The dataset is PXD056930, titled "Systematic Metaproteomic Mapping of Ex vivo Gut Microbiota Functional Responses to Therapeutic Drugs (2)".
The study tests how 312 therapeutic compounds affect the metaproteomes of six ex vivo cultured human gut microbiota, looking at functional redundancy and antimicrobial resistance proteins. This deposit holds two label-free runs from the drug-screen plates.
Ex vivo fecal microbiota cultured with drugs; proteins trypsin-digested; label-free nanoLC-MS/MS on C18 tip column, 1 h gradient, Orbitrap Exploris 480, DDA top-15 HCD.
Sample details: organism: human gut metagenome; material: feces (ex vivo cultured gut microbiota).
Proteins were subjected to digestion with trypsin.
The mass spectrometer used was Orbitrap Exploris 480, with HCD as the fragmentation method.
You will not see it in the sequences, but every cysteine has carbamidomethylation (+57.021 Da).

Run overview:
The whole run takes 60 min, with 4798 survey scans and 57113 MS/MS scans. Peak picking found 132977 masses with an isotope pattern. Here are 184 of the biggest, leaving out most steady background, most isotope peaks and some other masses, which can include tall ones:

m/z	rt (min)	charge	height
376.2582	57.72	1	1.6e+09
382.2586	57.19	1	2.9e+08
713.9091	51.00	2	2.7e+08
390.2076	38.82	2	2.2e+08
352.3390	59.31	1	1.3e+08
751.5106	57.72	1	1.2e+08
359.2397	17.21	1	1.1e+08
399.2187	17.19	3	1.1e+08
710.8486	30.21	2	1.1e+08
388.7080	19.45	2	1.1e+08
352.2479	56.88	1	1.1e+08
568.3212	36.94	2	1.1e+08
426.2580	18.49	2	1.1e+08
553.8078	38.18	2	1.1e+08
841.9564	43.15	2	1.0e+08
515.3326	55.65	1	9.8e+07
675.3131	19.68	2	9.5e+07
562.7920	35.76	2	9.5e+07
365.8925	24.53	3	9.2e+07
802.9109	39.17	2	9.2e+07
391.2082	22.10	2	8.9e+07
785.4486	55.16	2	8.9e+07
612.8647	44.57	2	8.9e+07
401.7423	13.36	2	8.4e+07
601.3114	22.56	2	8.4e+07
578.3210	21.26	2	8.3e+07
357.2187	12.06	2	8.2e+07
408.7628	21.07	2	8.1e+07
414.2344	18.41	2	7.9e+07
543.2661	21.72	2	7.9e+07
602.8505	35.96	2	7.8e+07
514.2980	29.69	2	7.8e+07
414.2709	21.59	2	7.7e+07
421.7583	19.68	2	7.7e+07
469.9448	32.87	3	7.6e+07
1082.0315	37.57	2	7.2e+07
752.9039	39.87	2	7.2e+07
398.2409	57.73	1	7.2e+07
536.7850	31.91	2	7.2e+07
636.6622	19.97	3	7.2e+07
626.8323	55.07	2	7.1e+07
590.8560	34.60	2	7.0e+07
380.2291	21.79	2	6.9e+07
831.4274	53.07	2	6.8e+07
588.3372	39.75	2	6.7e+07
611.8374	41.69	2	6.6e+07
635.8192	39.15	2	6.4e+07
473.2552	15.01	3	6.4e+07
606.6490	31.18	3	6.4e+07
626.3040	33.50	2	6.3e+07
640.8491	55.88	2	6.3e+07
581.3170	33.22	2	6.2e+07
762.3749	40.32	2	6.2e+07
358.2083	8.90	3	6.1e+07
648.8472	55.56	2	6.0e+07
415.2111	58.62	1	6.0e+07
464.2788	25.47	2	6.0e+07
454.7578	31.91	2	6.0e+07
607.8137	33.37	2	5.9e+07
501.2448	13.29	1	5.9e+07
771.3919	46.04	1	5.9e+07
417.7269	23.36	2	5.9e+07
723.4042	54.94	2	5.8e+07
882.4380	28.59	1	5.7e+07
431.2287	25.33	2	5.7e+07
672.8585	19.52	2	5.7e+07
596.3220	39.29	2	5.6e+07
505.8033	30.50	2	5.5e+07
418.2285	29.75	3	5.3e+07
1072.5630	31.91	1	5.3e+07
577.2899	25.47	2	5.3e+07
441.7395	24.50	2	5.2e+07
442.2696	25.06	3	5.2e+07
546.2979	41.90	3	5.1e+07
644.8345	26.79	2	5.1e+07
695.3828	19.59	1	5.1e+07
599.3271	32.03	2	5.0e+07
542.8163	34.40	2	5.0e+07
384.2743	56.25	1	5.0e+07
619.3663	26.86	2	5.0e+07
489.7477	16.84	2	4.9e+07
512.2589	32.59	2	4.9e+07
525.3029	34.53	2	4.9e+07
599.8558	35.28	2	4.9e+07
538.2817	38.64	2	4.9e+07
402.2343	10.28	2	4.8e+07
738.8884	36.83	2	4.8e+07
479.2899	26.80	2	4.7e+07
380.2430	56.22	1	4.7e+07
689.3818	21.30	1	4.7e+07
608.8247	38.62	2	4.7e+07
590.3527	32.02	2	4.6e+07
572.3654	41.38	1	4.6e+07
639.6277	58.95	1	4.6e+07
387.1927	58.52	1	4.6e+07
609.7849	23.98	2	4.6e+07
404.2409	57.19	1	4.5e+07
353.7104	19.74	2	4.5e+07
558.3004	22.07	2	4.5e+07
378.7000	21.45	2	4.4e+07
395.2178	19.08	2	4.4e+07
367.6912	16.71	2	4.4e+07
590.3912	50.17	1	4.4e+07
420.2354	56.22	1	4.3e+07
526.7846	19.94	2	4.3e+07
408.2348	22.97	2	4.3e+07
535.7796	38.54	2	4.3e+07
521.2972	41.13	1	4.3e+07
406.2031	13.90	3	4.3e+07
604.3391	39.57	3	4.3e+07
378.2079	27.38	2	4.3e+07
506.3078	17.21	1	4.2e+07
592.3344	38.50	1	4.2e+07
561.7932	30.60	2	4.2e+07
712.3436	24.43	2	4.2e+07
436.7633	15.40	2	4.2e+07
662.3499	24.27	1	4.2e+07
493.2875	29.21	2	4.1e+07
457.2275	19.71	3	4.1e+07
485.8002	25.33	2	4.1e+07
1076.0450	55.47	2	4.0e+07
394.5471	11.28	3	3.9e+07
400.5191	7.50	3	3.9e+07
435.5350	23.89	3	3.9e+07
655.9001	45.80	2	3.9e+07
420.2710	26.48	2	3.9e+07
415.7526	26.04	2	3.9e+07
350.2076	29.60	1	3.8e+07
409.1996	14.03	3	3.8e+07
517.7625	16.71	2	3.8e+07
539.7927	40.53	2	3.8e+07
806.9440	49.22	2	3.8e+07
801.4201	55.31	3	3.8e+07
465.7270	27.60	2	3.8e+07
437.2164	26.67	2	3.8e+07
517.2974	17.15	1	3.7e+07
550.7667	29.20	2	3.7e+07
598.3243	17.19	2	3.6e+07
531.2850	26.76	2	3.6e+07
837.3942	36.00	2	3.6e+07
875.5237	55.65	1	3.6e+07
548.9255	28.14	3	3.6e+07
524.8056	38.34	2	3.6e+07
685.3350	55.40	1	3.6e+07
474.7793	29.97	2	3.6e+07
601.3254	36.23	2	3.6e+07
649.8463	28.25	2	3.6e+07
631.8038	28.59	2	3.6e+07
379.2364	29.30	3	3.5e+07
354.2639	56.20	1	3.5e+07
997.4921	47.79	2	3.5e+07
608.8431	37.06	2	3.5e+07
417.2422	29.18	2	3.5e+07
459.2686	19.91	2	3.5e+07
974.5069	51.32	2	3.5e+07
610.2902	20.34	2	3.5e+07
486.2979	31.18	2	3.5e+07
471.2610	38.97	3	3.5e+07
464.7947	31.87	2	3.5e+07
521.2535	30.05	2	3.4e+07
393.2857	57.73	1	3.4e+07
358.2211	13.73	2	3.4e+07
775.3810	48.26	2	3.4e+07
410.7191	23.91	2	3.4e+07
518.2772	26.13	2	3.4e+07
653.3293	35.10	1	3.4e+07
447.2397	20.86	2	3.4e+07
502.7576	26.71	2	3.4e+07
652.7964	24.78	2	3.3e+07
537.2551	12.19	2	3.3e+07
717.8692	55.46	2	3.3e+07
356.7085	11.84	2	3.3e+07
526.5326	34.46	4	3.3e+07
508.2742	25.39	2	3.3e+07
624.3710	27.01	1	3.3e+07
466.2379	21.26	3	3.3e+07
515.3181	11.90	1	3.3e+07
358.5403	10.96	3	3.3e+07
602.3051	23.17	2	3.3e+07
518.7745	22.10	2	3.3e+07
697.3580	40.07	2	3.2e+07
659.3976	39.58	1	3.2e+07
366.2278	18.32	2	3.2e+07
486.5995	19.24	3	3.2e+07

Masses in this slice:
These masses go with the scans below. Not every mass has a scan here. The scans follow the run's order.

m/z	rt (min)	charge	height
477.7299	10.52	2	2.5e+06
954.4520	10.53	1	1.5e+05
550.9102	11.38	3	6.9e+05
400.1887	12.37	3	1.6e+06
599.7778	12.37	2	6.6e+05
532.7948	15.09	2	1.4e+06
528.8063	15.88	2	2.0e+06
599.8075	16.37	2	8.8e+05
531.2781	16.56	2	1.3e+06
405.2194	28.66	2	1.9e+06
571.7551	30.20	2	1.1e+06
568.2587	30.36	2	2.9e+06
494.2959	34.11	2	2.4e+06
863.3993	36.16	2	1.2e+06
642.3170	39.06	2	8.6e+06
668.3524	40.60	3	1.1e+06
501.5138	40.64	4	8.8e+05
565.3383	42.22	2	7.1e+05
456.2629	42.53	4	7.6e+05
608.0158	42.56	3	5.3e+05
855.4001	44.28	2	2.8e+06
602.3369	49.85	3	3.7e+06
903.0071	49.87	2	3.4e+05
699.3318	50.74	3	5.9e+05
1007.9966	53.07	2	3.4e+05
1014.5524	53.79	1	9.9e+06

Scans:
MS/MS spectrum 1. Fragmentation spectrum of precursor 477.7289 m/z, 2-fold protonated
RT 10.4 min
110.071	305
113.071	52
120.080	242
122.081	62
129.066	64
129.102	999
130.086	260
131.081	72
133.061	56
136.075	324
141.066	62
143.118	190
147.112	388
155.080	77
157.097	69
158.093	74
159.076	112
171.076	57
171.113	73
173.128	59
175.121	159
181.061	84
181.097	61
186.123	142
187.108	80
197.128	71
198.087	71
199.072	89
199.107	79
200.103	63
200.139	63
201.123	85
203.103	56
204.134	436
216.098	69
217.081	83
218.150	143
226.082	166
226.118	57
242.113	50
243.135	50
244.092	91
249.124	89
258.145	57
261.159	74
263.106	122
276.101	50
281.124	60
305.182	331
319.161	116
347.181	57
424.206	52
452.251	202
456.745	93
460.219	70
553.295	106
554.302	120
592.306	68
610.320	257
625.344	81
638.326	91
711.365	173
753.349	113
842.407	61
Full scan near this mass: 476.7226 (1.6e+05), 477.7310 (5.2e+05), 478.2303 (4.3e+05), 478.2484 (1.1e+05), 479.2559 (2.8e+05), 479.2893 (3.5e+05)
Proposed sequence: ENTGTFTGK
Estimated confidence: high, 99%
Marked peaks: 147.11 y(1), 204.13 y(2), 305.18 y(3), 452.25 y(4), 553.30 y(5), 610.32 y(6), 711.37 y(7), 244.09 b(2), 129.10 y(1)-H2O, 130.09 y(1)-NH3, 186.12 y(2)-H2O, 187.11 y(2)-NH3, 592.31 y(6)-H2O, 347.18 y(7)-H2O^2, 226.08 b(2)-H2O, 216.10 a(2), 120.08 immonium F

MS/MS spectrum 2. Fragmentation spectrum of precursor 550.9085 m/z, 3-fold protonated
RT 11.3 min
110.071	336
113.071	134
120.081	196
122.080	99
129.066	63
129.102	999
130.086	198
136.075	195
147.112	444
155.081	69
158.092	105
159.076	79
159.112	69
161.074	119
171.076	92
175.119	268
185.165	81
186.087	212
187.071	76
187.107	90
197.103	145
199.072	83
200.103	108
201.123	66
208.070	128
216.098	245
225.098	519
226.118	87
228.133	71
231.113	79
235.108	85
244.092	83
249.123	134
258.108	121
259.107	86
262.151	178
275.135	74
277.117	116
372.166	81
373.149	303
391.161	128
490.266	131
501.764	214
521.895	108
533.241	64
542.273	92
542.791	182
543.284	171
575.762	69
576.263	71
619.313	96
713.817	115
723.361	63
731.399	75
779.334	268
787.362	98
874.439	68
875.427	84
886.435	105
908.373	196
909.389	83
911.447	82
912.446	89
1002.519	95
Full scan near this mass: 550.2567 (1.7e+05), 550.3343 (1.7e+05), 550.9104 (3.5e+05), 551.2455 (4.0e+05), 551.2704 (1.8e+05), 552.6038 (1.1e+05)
Proposed sequence: SHFENKECEVESR
Estimated confidence: high, 99%
Marked peaks: 175.12 y(1), 262.15 y(2), 490.27 y(4), 779.33 y(6), 908.37 y(7), 575.76 y(9)^2, 713.82 y(11)^2, 225.10 b(2), 372.17 b(3), 158.09 y(1)-NH3, 197.10 a(2), 373.15 internal FEN-H2O, 391.16 internal FEN, 110.07 immonium H, 120.08 immonium F, 576.26 y(9)^2 M+1

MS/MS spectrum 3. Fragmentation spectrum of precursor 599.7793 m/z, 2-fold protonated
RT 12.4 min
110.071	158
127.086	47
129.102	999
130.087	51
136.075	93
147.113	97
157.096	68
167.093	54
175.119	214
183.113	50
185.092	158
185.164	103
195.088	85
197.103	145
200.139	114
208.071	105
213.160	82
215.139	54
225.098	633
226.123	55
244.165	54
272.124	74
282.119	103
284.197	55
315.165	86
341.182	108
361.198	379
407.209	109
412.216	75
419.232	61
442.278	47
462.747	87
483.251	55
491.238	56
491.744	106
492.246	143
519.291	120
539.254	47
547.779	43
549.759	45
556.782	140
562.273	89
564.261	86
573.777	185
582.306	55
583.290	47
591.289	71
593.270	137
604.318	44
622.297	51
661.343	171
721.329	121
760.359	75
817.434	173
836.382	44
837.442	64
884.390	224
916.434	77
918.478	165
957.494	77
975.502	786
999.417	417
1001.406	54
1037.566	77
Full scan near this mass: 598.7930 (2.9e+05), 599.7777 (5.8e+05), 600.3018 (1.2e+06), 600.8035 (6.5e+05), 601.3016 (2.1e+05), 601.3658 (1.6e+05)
Proposed sequence: AKDYQADMTR
Estimated confidence: high, 99%
Marked peaks: 175.12 y(1), 407.21 y(3), 593.27 y(5), 721.33 y(6), 884.39 y(7), 999.42 y(8), 564.26 y(9)^2, 200.14 b(2), 315.17 b(3), 183.11 b(2)-NH3, 136.08 immonium Y

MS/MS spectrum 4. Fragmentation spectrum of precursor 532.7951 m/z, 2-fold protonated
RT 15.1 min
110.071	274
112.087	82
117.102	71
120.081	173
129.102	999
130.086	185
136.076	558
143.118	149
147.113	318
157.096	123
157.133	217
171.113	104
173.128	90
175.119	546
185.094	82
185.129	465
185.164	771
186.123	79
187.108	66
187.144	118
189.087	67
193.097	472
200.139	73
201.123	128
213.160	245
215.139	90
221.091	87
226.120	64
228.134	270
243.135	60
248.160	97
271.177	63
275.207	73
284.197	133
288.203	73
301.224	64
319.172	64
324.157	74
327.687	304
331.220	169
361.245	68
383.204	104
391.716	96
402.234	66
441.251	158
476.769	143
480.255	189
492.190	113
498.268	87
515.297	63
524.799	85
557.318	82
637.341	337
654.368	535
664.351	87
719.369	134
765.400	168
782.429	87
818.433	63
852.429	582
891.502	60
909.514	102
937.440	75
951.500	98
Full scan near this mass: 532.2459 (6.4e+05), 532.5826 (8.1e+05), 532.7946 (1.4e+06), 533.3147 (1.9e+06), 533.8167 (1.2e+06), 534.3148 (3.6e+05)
Proposed sequence: IVSTSTDITK
Estimated confidence: high, 99%
Marked peaks: 147.11 y(1), 248.16 y(2), 361.25 y(3), 664.35 y(6), 765.40 y(7), 383.20 y(7)^2, 852.43 y(8), 951.50 y(9), 213.16 b(2), 129.10 y(1)-H2O, 130.09 y(1)-NH3, 185.16 a(2)

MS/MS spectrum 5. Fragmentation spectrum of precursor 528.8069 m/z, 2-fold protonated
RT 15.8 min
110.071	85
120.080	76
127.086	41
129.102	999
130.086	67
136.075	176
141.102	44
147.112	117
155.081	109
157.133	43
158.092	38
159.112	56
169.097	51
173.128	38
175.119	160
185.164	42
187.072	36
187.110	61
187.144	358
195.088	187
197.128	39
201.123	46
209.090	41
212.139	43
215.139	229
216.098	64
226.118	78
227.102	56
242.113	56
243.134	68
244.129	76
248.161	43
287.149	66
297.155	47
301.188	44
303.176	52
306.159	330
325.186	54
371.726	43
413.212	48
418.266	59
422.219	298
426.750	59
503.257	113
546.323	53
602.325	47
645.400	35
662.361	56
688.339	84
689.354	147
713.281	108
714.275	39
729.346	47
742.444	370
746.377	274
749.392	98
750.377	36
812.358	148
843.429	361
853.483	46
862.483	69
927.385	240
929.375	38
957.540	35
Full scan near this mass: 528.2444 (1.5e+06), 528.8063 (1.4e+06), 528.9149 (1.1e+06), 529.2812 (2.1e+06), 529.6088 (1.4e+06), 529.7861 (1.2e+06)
Proposed sequence: VSQPVQTGLK
Estimated confidence: high, 99%
Marked peaks: 147.11 y(1), 418.27 y(4), 546.32 y(5), 645.40 y(6), 742.44 y(7), 371.73 y(7)^2, 957.54 y(9), 187.11 b(2), 129.10 y(1)-H2O, 130.09 y(1)-NH3, 853.48 y(8)-NH3, 426.75 y(8)-H2O^2, 169.10 b(2)-H2O, 297.16 b(3)-H2O, 159.11 a(2)

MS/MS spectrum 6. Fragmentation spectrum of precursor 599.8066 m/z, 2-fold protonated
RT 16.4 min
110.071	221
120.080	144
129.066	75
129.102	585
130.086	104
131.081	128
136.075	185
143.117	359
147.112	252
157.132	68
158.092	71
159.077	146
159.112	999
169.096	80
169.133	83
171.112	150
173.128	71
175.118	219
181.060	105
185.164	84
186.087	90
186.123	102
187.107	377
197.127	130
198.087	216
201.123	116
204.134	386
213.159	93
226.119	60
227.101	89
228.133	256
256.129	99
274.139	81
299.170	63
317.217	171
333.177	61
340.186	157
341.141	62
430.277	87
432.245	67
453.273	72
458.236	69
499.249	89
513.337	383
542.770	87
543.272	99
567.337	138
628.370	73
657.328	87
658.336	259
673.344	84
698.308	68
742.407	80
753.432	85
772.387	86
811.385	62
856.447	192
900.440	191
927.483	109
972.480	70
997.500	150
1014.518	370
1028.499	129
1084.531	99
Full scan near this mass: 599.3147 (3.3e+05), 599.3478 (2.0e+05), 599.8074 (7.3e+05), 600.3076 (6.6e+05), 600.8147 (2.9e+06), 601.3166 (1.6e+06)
Proposed sequence: GLGAGANPEVGEK
Estimated confidence: fairly high, 95%
Marked peaks: 147.11 y(1), 333.18 y(3), 432.25 y(4), 658.34 y(6), 772.39 y(7), 900.44 y(9), 1028.50 y(11), 171.11 b(2), 228.13 b(3), 299.17 b(4), 129.10 y(1)-H2O, 130.09 y(1)-NH3, 543.27 y(5)-H2O, 143.12 a(2), 186.09 internal GAG

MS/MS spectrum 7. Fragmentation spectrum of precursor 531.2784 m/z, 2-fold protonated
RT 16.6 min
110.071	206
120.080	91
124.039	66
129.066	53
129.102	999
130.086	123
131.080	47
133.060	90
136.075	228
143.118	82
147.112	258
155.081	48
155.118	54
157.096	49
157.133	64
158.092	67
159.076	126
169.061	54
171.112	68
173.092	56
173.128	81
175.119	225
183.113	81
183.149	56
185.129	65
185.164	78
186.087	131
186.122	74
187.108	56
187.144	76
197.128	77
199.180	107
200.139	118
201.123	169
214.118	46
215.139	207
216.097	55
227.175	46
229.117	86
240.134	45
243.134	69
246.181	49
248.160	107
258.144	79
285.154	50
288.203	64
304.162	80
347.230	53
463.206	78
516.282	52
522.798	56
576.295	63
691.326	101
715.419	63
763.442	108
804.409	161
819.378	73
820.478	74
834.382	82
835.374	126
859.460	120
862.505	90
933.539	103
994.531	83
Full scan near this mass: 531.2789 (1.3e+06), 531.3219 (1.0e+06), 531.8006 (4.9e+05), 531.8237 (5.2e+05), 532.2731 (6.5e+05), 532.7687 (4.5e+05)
Proposed sequence: TGVIDDNVTK
Estimated confidence: high, 99%
Marked peaks: 147.11 y(1), 248.16 y(2), 347.23 y(3), 576.30 y(5), 691.33 y(6), 804.41 y(7), 159.08 b(2), 258.14 b(3), 129.10 y(1)-H2O, 130.09 y(1)-NH3, 240.13 b(3)-H2O, 131.08 a(2)

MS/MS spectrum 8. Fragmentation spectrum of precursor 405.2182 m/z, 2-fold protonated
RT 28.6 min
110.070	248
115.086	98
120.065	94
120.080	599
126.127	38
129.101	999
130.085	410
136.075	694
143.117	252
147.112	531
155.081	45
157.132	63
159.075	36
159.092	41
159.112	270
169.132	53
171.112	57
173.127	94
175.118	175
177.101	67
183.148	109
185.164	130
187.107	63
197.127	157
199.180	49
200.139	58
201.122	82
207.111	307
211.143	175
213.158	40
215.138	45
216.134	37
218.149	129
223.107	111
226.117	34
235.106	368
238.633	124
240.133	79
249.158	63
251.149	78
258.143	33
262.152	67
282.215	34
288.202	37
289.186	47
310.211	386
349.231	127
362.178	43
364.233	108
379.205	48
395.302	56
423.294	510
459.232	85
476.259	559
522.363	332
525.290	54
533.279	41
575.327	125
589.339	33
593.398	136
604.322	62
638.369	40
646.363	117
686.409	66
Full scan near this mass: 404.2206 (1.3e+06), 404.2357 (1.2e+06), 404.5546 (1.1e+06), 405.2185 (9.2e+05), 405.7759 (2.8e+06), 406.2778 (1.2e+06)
Proposed sequence: YAVPGFR
Estimated confidence: fairly high, 85%
Competing matches: none of these (very low, 15%)
Marked peaks: 175.12 y(1), 379.21 y(3), 476.26 y(4), 238.63 y(4)^2, 575.33 y(5), 646.36 y(6), 235.11 b(2), 362.18 y(3)-NH3, 459.23 y(4)-NH3, 207.11 a(2), 120.08 immonium F, 136.08 immonium Y

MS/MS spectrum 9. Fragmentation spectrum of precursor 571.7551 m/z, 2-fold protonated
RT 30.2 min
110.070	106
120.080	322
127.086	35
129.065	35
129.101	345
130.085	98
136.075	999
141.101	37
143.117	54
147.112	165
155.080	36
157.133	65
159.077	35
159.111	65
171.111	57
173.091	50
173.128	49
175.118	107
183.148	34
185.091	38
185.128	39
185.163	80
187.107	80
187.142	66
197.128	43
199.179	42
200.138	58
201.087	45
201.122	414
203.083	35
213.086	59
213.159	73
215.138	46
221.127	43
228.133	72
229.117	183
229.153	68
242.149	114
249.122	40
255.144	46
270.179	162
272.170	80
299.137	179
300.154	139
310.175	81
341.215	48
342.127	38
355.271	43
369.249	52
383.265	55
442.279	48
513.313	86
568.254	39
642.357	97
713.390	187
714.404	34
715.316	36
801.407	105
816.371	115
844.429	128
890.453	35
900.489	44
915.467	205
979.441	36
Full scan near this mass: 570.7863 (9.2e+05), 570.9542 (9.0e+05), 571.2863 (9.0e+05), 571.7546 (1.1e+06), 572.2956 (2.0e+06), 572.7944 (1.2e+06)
Proposed sequence: YYTFEEYK
Estimated confidence: fairly high, 90%
Marked peaks: 147.11 y(1), 310.18 y(2), 568.25 y(4), 715.32 y(5), 816.37 y(6), 979.44 y(7), 129.10 y(1)-H2O, 130.09 y(1)-NH3, 299.14 a(2), 120.08 immonium F, 136.08 immonium Y
Probable second peptide in the scan: DIAMAEAGIPR [z=2] - 175.12 y(1), 229.12 b(2), 272.17 y(2), 300.15 b(3), 513.31 y(5), 713.39 y(7), 844.43 y(8), 915.47 y(9)

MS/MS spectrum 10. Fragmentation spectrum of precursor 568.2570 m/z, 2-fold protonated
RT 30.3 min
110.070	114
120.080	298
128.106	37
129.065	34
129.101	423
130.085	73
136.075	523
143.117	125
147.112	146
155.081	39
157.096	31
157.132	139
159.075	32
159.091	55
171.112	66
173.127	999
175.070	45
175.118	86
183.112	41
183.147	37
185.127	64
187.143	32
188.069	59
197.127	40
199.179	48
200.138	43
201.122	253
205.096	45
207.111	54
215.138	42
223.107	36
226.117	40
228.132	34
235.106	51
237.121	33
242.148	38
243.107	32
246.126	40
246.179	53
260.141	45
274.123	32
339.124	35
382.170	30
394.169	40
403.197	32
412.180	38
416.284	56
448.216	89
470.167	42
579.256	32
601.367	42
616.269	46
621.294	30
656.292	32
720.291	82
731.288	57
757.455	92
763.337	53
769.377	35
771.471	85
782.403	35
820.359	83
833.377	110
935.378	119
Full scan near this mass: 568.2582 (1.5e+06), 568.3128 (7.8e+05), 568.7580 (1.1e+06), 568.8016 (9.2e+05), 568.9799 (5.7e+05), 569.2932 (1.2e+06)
Proposed sequence: TVDGPSMKDW
Estimated confidence: high, 99%
Marked peaks: 205.10 y(1), 448.22 y(3), 579.26 y(4), 763.34 y(6), 382.17 y(6)^2, 820.36 y(7), 935.38 y(8), 201.12 b(2), 183.11 b(2)-H2O, 173.13 a(2), 159.09 immonium W

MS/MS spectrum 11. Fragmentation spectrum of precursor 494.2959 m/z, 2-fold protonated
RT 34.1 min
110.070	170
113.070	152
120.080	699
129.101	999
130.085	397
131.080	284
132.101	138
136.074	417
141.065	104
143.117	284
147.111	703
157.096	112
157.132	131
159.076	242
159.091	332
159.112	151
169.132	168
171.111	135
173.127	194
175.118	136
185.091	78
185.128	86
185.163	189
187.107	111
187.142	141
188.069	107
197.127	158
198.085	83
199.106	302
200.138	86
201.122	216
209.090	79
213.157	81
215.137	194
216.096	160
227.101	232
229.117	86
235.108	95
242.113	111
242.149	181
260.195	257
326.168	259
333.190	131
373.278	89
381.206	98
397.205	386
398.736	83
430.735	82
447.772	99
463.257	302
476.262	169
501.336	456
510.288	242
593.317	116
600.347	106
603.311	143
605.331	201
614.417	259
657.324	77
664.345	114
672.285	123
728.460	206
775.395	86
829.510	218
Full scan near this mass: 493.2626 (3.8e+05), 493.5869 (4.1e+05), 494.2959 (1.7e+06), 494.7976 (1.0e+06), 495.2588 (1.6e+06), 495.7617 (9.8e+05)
Proposed sequence: GTTNLGALLK
Estimated confidence: high, 99%
Marked peaks: 147.11 y(1), 260.20 y(2), 373.28 y(3), 501.34 y(5), 614.42 y(6), 728.46 y(7), 829.51 y(8), 159.08 b(2), 129.10 y(1)-H2O, 130.09 y(1)-NH3, 141.07 b(2)-H2O, 242.11 b(3)-H2O, 131.08 a(2), 242.15 internal LGA

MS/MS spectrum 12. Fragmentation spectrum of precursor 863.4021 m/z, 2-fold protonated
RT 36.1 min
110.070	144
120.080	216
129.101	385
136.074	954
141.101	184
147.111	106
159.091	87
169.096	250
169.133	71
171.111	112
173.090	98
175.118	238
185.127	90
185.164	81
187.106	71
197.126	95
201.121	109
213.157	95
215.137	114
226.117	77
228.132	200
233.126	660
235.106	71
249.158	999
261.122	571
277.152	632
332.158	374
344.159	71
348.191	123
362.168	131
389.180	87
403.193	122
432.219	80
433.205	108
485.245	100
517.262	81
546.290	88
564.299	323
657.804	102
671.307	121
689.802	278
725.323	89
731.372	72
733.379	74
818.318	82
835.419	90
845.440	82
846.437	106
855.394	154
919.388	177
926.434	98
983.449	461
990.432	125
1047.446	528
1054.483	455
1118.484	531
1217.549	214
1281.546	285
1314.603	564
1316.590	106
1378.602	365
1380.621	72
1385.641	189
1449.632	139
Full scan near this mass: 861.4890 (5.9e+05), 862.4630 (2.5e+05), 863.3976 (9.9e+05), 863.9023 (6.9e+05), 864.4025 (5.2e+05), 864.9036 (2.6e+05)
Proposed sequence: YIAPYAGATM[Oxidation]GEYFR
Estimated confidence: high, 99%
Marked peaks: 175.12 y(1), 485.25 y(3), 671.31 y(5), 919.39 y(7), 990.43 y(8), 1047.45 y(9), 1118.48 y(10), 1281.55 y(11), 1378.60 y(12), 689.80 y(12)^2, 1449.63 y(13), 725.32 y(13)^2, 277.15 b(2), 348.19 b(3), 855.39 y(7)-CH4SO, 926.43 y(8)-CH4SO, 983.45 y(9)-CH4SO, 1054.48 y(10)-CH4SO, 1217.55 y(11)-CH4SO, 1314.60 y(12)-CH4SO, 657.80 y(12)-CH4SO^2, 1385.64 y(13)-CH4SO, 249.16 a(2), 141.10 internal AP-CO, 169.10 internal AP, 173.09 internal AT, 185.13 internal IA, 233.13 internal PY-CO, 235.11 internal YA, 261.12 internal PY, 332.16 internal APY, 389.18 internal PYAG, 403.19 internal APYA, 120.08 immonium F, 136.07 immonium Y

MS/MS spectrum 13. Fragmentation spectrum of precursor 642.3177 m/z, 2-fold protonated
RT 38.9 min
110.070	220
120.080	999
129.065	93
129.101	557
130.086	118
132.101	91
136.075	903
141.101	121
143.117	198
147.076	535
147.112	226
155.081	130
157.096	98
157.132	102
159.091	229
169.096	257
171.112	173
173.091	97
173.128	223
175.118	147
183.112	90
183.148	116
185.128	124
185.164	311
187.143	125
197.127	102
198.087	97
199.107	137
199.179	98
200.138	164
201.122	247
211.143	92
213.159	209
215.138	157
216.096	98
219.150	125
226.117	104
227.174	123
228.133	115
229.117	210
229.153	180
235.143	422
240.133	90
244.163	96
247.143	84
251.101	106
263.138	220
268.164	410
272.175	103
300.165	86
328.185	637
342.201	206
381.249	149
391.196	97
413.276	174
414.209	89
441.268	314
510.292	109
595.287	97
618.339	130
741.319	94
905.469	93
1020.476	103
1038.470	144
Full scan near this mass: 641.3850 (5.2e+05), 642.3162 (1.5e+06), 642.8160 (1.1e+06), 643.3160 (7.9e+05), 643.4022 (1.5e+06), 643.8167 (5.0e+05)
Proposed sequence: YVQGFLDNTVGA
Estimated confidence: fairly high, 85%
Competing matches: none of these (very low, 15%)
Marked peaks: 147.08 y(2), 263.14 b(2), 391.20 b(3), 595.29 b(5), 129.07 y(2)-H2O, 228.13 y(3)-H2O, 1020.48 b(9)-H2O, 235.14 a(2), 120.08 immonium F, 136.08 immonium Y

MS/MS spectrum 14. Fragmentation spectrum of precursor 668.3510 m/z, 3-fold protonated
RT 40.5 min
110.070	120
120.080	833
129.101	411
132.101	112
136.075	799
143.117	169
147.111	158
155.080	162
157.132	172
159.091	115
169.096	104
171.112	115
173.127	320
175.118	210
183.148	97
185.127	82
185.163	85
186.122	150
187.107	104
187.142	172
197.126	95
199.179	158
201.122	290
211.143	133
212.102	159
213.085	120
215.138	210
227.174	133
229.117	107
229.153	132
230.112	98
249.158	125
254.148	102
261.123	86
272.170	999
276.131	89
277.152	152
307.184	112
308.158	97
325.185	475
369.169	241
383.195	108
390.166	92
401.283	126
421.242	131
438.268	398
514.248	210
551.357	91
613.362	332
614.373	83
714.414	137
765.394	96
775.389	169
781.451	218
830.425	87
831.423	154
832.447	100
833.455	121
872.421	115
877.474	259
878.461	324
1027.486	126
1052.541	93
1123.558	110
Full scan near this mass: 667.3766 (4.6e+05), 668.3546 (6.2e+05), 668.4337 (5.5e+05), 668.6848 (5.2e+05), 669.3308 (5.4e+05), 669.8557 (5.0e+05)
Proposed sequence: KTHNQGVFDVYTPDILR
Estimated confidence: fairly high, 90%
Marked peaks: 175.12 y(1), 401.28 y(3), 613.36 y(5), 307.18 y(5)^2, 714.41 y(6), 877.47 y(7), 765.39 b(7), 1027.49 b(9), 514.25 b(9)^2, 110.07 immonium H, 120.08 immonium F, 136.08 immonium Y

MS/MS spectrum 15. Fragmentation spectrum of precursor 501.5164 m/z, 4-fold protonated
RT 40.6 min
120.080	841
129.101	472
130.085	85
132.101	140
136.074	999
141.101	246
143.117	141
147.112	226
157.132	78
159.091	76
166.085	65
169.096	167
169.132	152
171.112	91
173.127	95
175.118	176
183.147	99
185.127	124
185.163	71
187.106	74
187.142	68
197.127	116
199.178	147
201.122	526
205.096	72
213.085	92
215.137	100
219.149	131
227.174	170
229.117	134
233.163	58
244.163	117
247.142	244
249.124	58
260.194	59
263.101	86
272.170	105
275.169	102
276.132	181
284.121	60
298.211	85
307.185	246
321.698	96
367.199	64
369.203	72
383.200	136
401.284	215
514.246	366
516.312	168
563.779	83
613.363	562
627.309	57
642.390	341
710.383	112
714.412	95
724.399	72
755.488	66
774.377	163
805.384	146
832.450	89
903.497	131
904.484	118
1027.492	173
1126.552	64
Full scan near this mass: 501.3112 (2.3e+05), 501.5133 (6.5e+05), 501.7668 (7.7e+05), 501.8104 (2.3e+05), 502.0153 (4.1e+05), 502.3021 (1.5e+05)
Same neutral mass as scan 14, in a different charge state and at about the same time. Recurring here: that scan's b(9), b(9)^2, y(1), y(3), y(5), y(5)^2 and y(6).
Proposed sequence: KTHNQGVFDVYTPDILR
Estimated confidence: high, 99%
Marked peaks: 175.12 y(1), 401.28 y(3), 516.31 y(4), 613.36 y(5), 307.19 y(5)^2, 714.41 y(6), 383.20 b(7)^2, 1027.49 b(9), 514.25 b(9)^2, 1126.55 b(10), 563.78 b(10)^2, 120.08 immonium F, 136.07 immonium Y

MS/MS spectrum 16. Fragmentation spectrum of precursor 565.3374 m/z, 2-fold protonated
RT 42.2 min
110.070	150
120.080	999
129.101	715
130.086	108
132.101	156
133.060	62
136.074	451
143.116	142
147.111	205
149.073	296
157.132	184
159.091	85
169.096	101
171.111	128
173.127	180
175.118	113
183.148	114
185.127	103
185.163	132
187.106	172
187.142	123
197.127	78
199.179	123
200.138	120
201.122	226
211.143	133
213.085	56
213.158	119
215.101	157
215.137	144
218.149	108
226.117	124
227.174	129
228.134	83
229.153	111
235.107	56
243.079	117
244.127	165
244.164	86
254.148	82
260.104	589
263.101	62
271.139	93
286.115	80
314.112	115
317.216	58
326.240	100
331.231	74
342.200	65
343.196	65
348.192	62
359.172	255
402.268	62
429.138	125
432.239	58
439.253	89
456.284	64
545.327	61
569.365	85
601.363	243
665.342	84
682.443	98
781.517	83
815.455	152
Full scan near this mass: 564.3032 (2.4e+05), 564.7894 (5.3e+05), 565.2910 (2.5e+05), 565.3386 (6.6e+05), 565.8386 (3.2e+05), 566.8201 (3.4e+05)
Proposed sequence: MQVILLDKVA
Estimated confidence: fairly high, 85%
Competing matches: none of these (very low, 15%)
Marked peaks: 317.22 y(3), 432.24 y(4), 545.33 y(5), 260.10 b(2), 359.17 b(3), 171.11 y(2)-H2O, 243.08 b(2)-NH3

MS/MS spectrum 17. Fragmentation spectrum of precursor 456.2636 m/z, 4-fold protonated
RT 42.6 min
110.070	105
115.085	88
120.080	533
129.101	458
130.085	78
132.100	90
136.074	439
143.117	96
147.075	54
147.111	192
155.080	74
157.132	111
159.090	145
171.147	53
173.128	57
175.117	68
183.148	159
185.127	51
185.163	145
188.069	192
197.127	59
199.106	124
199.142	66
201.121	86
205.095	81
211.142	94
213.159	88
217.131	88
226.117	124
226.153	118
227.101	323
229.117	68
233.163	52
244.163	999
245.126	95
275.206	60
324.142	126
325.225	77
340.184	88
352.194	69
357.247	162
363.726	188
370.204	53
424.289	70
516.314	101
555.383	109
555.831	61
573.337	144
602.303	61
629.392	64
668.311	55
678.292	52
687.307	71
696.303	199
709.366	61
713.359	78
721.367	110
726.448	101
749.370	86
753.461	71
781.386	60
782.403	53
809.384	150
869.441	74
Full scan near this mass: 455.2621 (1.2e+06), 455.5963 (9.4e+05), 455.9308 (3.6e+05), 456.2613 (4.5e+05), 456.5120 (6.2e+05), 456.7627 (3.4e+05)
Proposed sequence: QAAVLDNPFILLHDKK
Estimated confidence: fairly high, 90%
Marked peaks: 147.11 y(1), 275.21 y(2), 753.46 y(6), 555.83 y(9)^2, 370.20 b(4), 129.10 y(1)-H2O, 130.09 y(1)-NH3, 352.19 b(4)-H2O, 110.07 immonium H, 120.08 immonium F

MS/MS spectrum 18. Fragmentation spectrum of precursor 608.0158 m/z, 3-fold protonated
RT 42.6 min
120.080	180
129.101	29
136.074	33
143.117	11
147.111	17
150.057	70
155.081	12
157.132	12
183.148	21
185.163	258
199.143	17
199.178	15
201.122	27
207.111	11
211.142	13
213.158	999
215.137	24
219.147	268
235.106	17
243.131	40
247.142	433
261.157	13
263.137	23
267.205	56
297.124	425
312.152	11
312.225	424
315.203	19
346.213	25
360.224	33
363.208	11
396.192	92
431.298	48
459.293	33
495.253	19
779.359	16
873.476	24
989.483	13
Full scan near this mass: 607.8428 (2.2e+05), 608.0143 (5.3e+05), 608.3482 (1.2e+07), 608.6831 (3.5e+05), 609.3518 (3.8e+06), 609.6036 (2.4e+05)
Proposed sequence: QAAVLDNPFILLHDKK
Estimated confidence: low, 60%
Competing matches: none of these (low, 40%)
Marked peaks: 147.11 y(1), 129.10 y(1)-H2O, 120.08 immonium F

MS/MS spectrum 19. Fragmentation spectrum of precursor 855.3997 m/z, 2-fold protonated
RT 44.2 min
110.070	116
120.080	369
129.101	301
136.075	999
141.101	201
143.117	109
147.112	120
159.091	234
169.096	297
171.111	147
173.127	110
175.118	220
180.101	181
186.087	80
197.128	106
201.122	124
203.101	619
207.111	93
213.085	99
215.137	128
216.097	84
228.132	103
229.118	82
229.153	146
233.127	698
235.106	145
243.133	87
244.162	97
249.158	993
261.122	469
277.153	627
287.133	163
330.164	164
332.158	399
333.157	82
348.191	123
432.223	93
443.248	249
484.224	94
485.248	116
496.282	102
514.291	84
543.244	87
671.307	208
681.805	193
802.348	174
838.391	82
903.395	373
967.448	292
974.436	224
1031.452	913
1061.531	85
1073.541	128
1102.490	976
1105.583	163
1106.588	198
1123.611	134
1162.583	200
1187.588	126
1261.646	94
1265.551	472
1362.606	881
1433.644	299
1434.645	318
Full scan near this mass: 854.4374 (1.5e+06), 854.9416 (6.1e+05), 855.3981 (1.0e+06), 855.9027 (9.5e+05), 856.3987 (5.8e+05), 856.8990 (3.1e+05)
Relative to scan 12, the neutral mass is about 16.00 Da lighter. The peaks in common include that scan's b(2), b(3), y(1), y(3) and y(5). Shifted by that mass: scan 12's y(7) to 903.40, y(8) to 974.44, y(9) to 1031.45, y(10) to 1102.49, y(11) to 1265.55.
Proposed sequence: YIAPYAGATMGEYFR
Estimated confidence: high, 99%
Marked peaks: 175.12 y(1), 485.25 y(3), 671.31 y(5), 802.35 y(6), 903.40 y(7), 974.44 y(8), 1031.45 y(9), 1102.49 y(10), 1265.55 y(11), 1362.61 y(12), 681.81 y(12)^2, 1433.64 y(13), 277.15 b(2), 348.19 b(3), 249.16 a(2), 141.10 internal AP-CO, 169.10 internal AP, 207.11 internal YA-CO, 233.13 internal PY-CO, 235.11 internal YA, 261.12 internal PY, 332.16 internal APY, 120.08 immonium F, 136.08 immonium Y, 1434.65 y(13) M+1

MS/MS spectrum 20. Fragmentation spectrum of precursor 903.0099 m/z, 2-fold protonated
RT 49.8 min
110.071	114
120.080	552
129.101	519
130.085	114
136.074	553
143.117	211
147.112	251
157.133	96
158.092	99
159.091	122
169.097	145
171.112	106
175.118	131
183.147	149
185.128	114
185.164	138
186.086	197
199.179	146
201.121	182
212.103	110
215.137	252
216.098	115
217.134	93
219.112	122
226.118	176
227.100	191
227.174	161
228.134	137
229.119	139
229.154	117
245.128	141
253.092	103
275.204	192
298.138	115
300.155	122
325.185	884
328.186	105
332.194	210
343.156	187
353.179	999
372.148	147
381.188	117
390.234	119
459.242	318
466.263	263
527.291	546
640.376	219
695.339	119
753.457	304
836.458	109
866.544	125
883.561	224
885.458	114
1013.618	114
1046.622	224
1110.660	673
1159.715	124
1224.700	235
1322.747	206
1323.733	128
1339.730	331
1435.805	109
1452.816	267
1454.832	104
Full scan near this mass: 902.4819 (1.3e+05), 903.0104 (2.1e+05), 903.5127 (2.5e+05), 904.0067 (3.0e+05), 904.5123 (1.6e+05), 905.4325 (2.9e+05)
Compared with scan 17, the neutral mass is about 17.02 Da lighter. Recurring here: that scan's y(1), y(2) and y(6). Moved by the same mass: scan 17's b(4) to 353.18.
Proposed sequence: [Gln->pyro-Glu]-QAAVLDNPFILLHDKK
Estimated confidence: fairly high, 90%
Marked peaks: 147.11 y(1), 275.20 y(2), 390.23 y(3), 527.29 y(4), 640.38 y(5), 753.46 y(6), 866.54 y(7), 1013.62 y(8), 1110.66 y(9), 1224.70 y(10), 1339.73 y(11), 1452.82 y(12), 353.18 b(4), 466.26 b(5), 695.34 b(7), 129.10 y(1)-H2O, 130.09 y(1)-NH3, 1435.81 y(12)-NH3, 226.12 a(3), 325.19 a(4), 143.12 internal AV-CO, 171.11 internal AV, 199.18 internal IL-CO, 201.12 internal LD-CO, 212.10 internal NP, 217.13 internal PF-CO, 227.17 internal IL, 229.12 internal LD, 245.13 internal PF, 253.09 internal HD, 328.19 internal VLD, 343.16 internal LDN, 381.19 internal HDK, 110.07 immonium H, 120.08 immonium F

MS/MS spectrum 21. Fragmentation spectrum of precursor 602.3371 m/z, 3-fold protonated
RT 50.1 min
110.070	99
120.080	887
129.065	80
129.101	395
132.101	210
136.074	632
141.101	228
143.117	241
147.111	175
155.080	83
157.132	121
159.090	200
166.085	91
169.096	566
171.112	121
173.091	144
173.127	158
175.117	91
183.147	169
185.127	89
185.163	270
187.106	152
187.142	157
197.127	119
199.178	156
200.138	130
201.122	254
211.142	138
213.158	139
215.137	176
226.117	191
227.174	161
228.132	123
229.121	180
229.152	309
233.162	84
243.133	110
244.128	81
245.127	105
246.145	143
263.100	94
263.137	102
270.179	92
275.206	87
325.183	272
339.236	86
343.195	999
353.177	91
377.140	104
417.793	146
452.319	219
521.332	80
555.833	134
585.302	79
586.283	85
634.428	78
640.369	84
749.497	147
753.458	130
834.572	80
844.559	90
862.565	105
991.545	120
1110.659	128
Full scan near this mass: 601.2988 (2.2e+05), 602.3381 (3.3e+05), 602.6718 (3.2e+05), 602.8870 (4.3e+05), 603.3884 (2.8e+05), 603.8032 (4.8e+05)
Same neutral mass as scan 20, at another charge and at about the same time. Recurring here: that scan's b(4), y(1), y(2), y(5), y(6) and y(9).
Proposed sequence: [Gln->pyro-Glu]-QAAVLDNPFILLHDKK
Estimated confidence: fairly high, 90%
Marked peaks: 147.11 y(1), 275.21 y(2), 640.37 y(5), 753.46 y(6), 1110.66 y(9), 555.83 y(9)^2, 353.18 b(4), 129.10 y(1)-H2O, 187.11 y(3)-NH3^2, 155.08 a(2), 226.12 a(3), 325.18 a(4), 110.07 immonium H, 120.08 immonium F

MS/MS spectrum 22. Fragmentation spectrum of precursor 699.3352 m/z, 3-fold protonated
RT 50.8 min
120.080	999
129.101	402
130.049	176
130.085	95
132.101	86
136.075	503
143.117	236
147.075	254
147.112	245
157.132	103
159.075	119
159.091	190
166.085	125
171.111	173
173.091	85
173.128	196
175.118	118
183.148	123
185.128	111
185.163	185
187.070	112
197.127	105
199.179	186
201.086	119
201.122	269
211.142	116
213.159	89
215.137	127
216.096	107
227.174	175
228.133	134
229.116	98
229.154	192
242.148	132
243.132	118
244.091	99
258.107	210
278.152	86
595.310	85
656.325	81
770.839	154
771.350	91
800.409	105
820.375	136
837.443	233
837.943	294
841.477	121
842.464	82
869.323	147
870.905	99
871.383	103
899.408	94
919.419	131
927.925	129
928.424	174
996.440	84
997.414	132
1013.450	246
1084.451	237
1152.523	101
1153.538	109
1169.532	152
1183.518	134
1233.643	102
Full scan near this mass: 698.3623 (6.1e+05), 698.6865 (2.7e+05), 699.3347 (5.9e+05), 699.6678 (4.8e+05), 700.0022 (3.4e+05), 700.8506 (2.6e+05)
Proposed sequence: AGINTVEDLVSKSEDEMMK
Estimated confidence: high, 99%
Marked peaks: 147.11 y(1), 278.15 y(2), 869.32 y(7), 997.41 y(8), 1084.45 y(9), 1183.52 y(10), 770.84 y(13)^2, 820.38 y(14)^2, 870.91 y(15)^2, 927.93 y(16)^2, 242.15 b(3), 129.10 y(1)-H2O, 130.09 y(1)-NH3, 919.42 y(16)-NH3^2, 771.35 b(15)-NH3^2, 928.42 y(16)^2 M+1

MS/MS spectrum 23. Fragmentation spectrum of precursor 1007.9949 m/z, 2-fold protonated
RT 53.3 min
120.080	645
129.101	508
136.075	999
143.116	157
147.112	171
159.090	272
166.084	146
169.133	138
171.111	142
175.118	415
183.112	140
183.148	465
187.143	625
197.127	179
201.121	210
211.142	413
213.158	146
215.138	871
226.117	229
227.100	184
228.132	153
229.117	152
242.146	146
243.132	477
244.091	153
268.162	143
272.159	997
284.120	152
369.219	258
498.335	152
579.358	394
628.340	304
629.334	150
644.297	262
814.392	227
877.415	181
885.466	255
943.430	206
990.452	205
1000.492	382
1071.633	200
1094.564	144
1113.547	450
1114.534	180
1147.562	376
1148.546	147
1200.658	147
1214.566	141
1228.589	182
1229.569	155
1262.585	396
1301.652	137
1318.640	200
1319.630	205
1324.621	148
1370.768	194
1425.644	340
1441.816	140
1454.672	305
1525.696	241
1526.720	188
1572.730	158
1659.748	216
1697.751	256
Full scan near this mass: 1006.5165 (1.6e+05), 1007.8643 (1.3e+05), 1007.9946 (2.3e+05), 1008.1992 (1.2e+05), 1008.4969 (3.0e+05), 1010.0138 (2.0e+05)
Proposed sequence: ELLSFYDFDGDNTPIIR
Estimated confidence: high, 99%
Marked peaks: 175.12 y(1), 498.34 y(4), 885.47 y(8), 1000.49 y(9), 1147.56 y(10), 1262.59 y(11), 1425.64 y(12), 1572.73 y(13), 1659.75 y(14), 243.13 b(2), 215.14 a(2), 120.08 immonium F, 136.08 immonium Y

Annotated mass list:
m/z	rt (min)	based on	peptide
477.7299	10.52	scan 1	ENTGTFTGK
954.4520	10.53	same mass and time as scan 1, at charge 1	ENTGTFTGK
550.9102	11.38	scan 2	SHFENKECEVESR
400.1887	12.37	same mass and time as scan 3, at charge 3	AKDYQADMTR
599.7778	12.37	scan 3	AKDYQADMTR
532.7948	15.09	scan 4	IVSTSTDITK
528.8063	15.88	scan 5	VSQPVQTGLK
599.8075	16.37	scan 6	GLGAGANPEVGEK
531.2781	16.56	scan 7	TGVIDDNVTK
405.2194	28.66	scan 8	YAVPGFR
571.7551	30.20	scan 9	YYTFEEYK
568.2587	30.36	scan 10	TVDGPSMKDW
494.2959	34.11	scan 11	GTTNLGALLK
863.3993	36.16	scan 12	YIAPYAGATM[Oxidation]GEYFR
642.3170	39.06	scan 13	YVQGFLDNTVGA
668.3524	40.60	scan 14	KTHNQGVFDVYTPDILR
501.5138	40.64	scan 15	KTHNQGVFDVYTPDILR
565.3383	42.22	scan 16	MQVILLDKVA
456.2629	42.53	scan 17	QAAVLDNPFILLHDKK
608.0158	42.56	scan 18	QAAVLDNPFILLHDKK (uncertain)
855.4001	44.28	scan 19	YIAPYAGATMGEYFR
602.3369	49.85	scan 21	[Gln->pyro-Glu]-QAAVLDNPFILLHDKK
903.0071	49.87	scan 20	[Gln->pyro-Glu]-QAAVLDNPFILLHDKK
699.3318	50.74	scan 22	AGINTVEDLVSKSEDEMMK
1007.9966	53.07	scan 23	ELLSFYDFDGDNTPIIR
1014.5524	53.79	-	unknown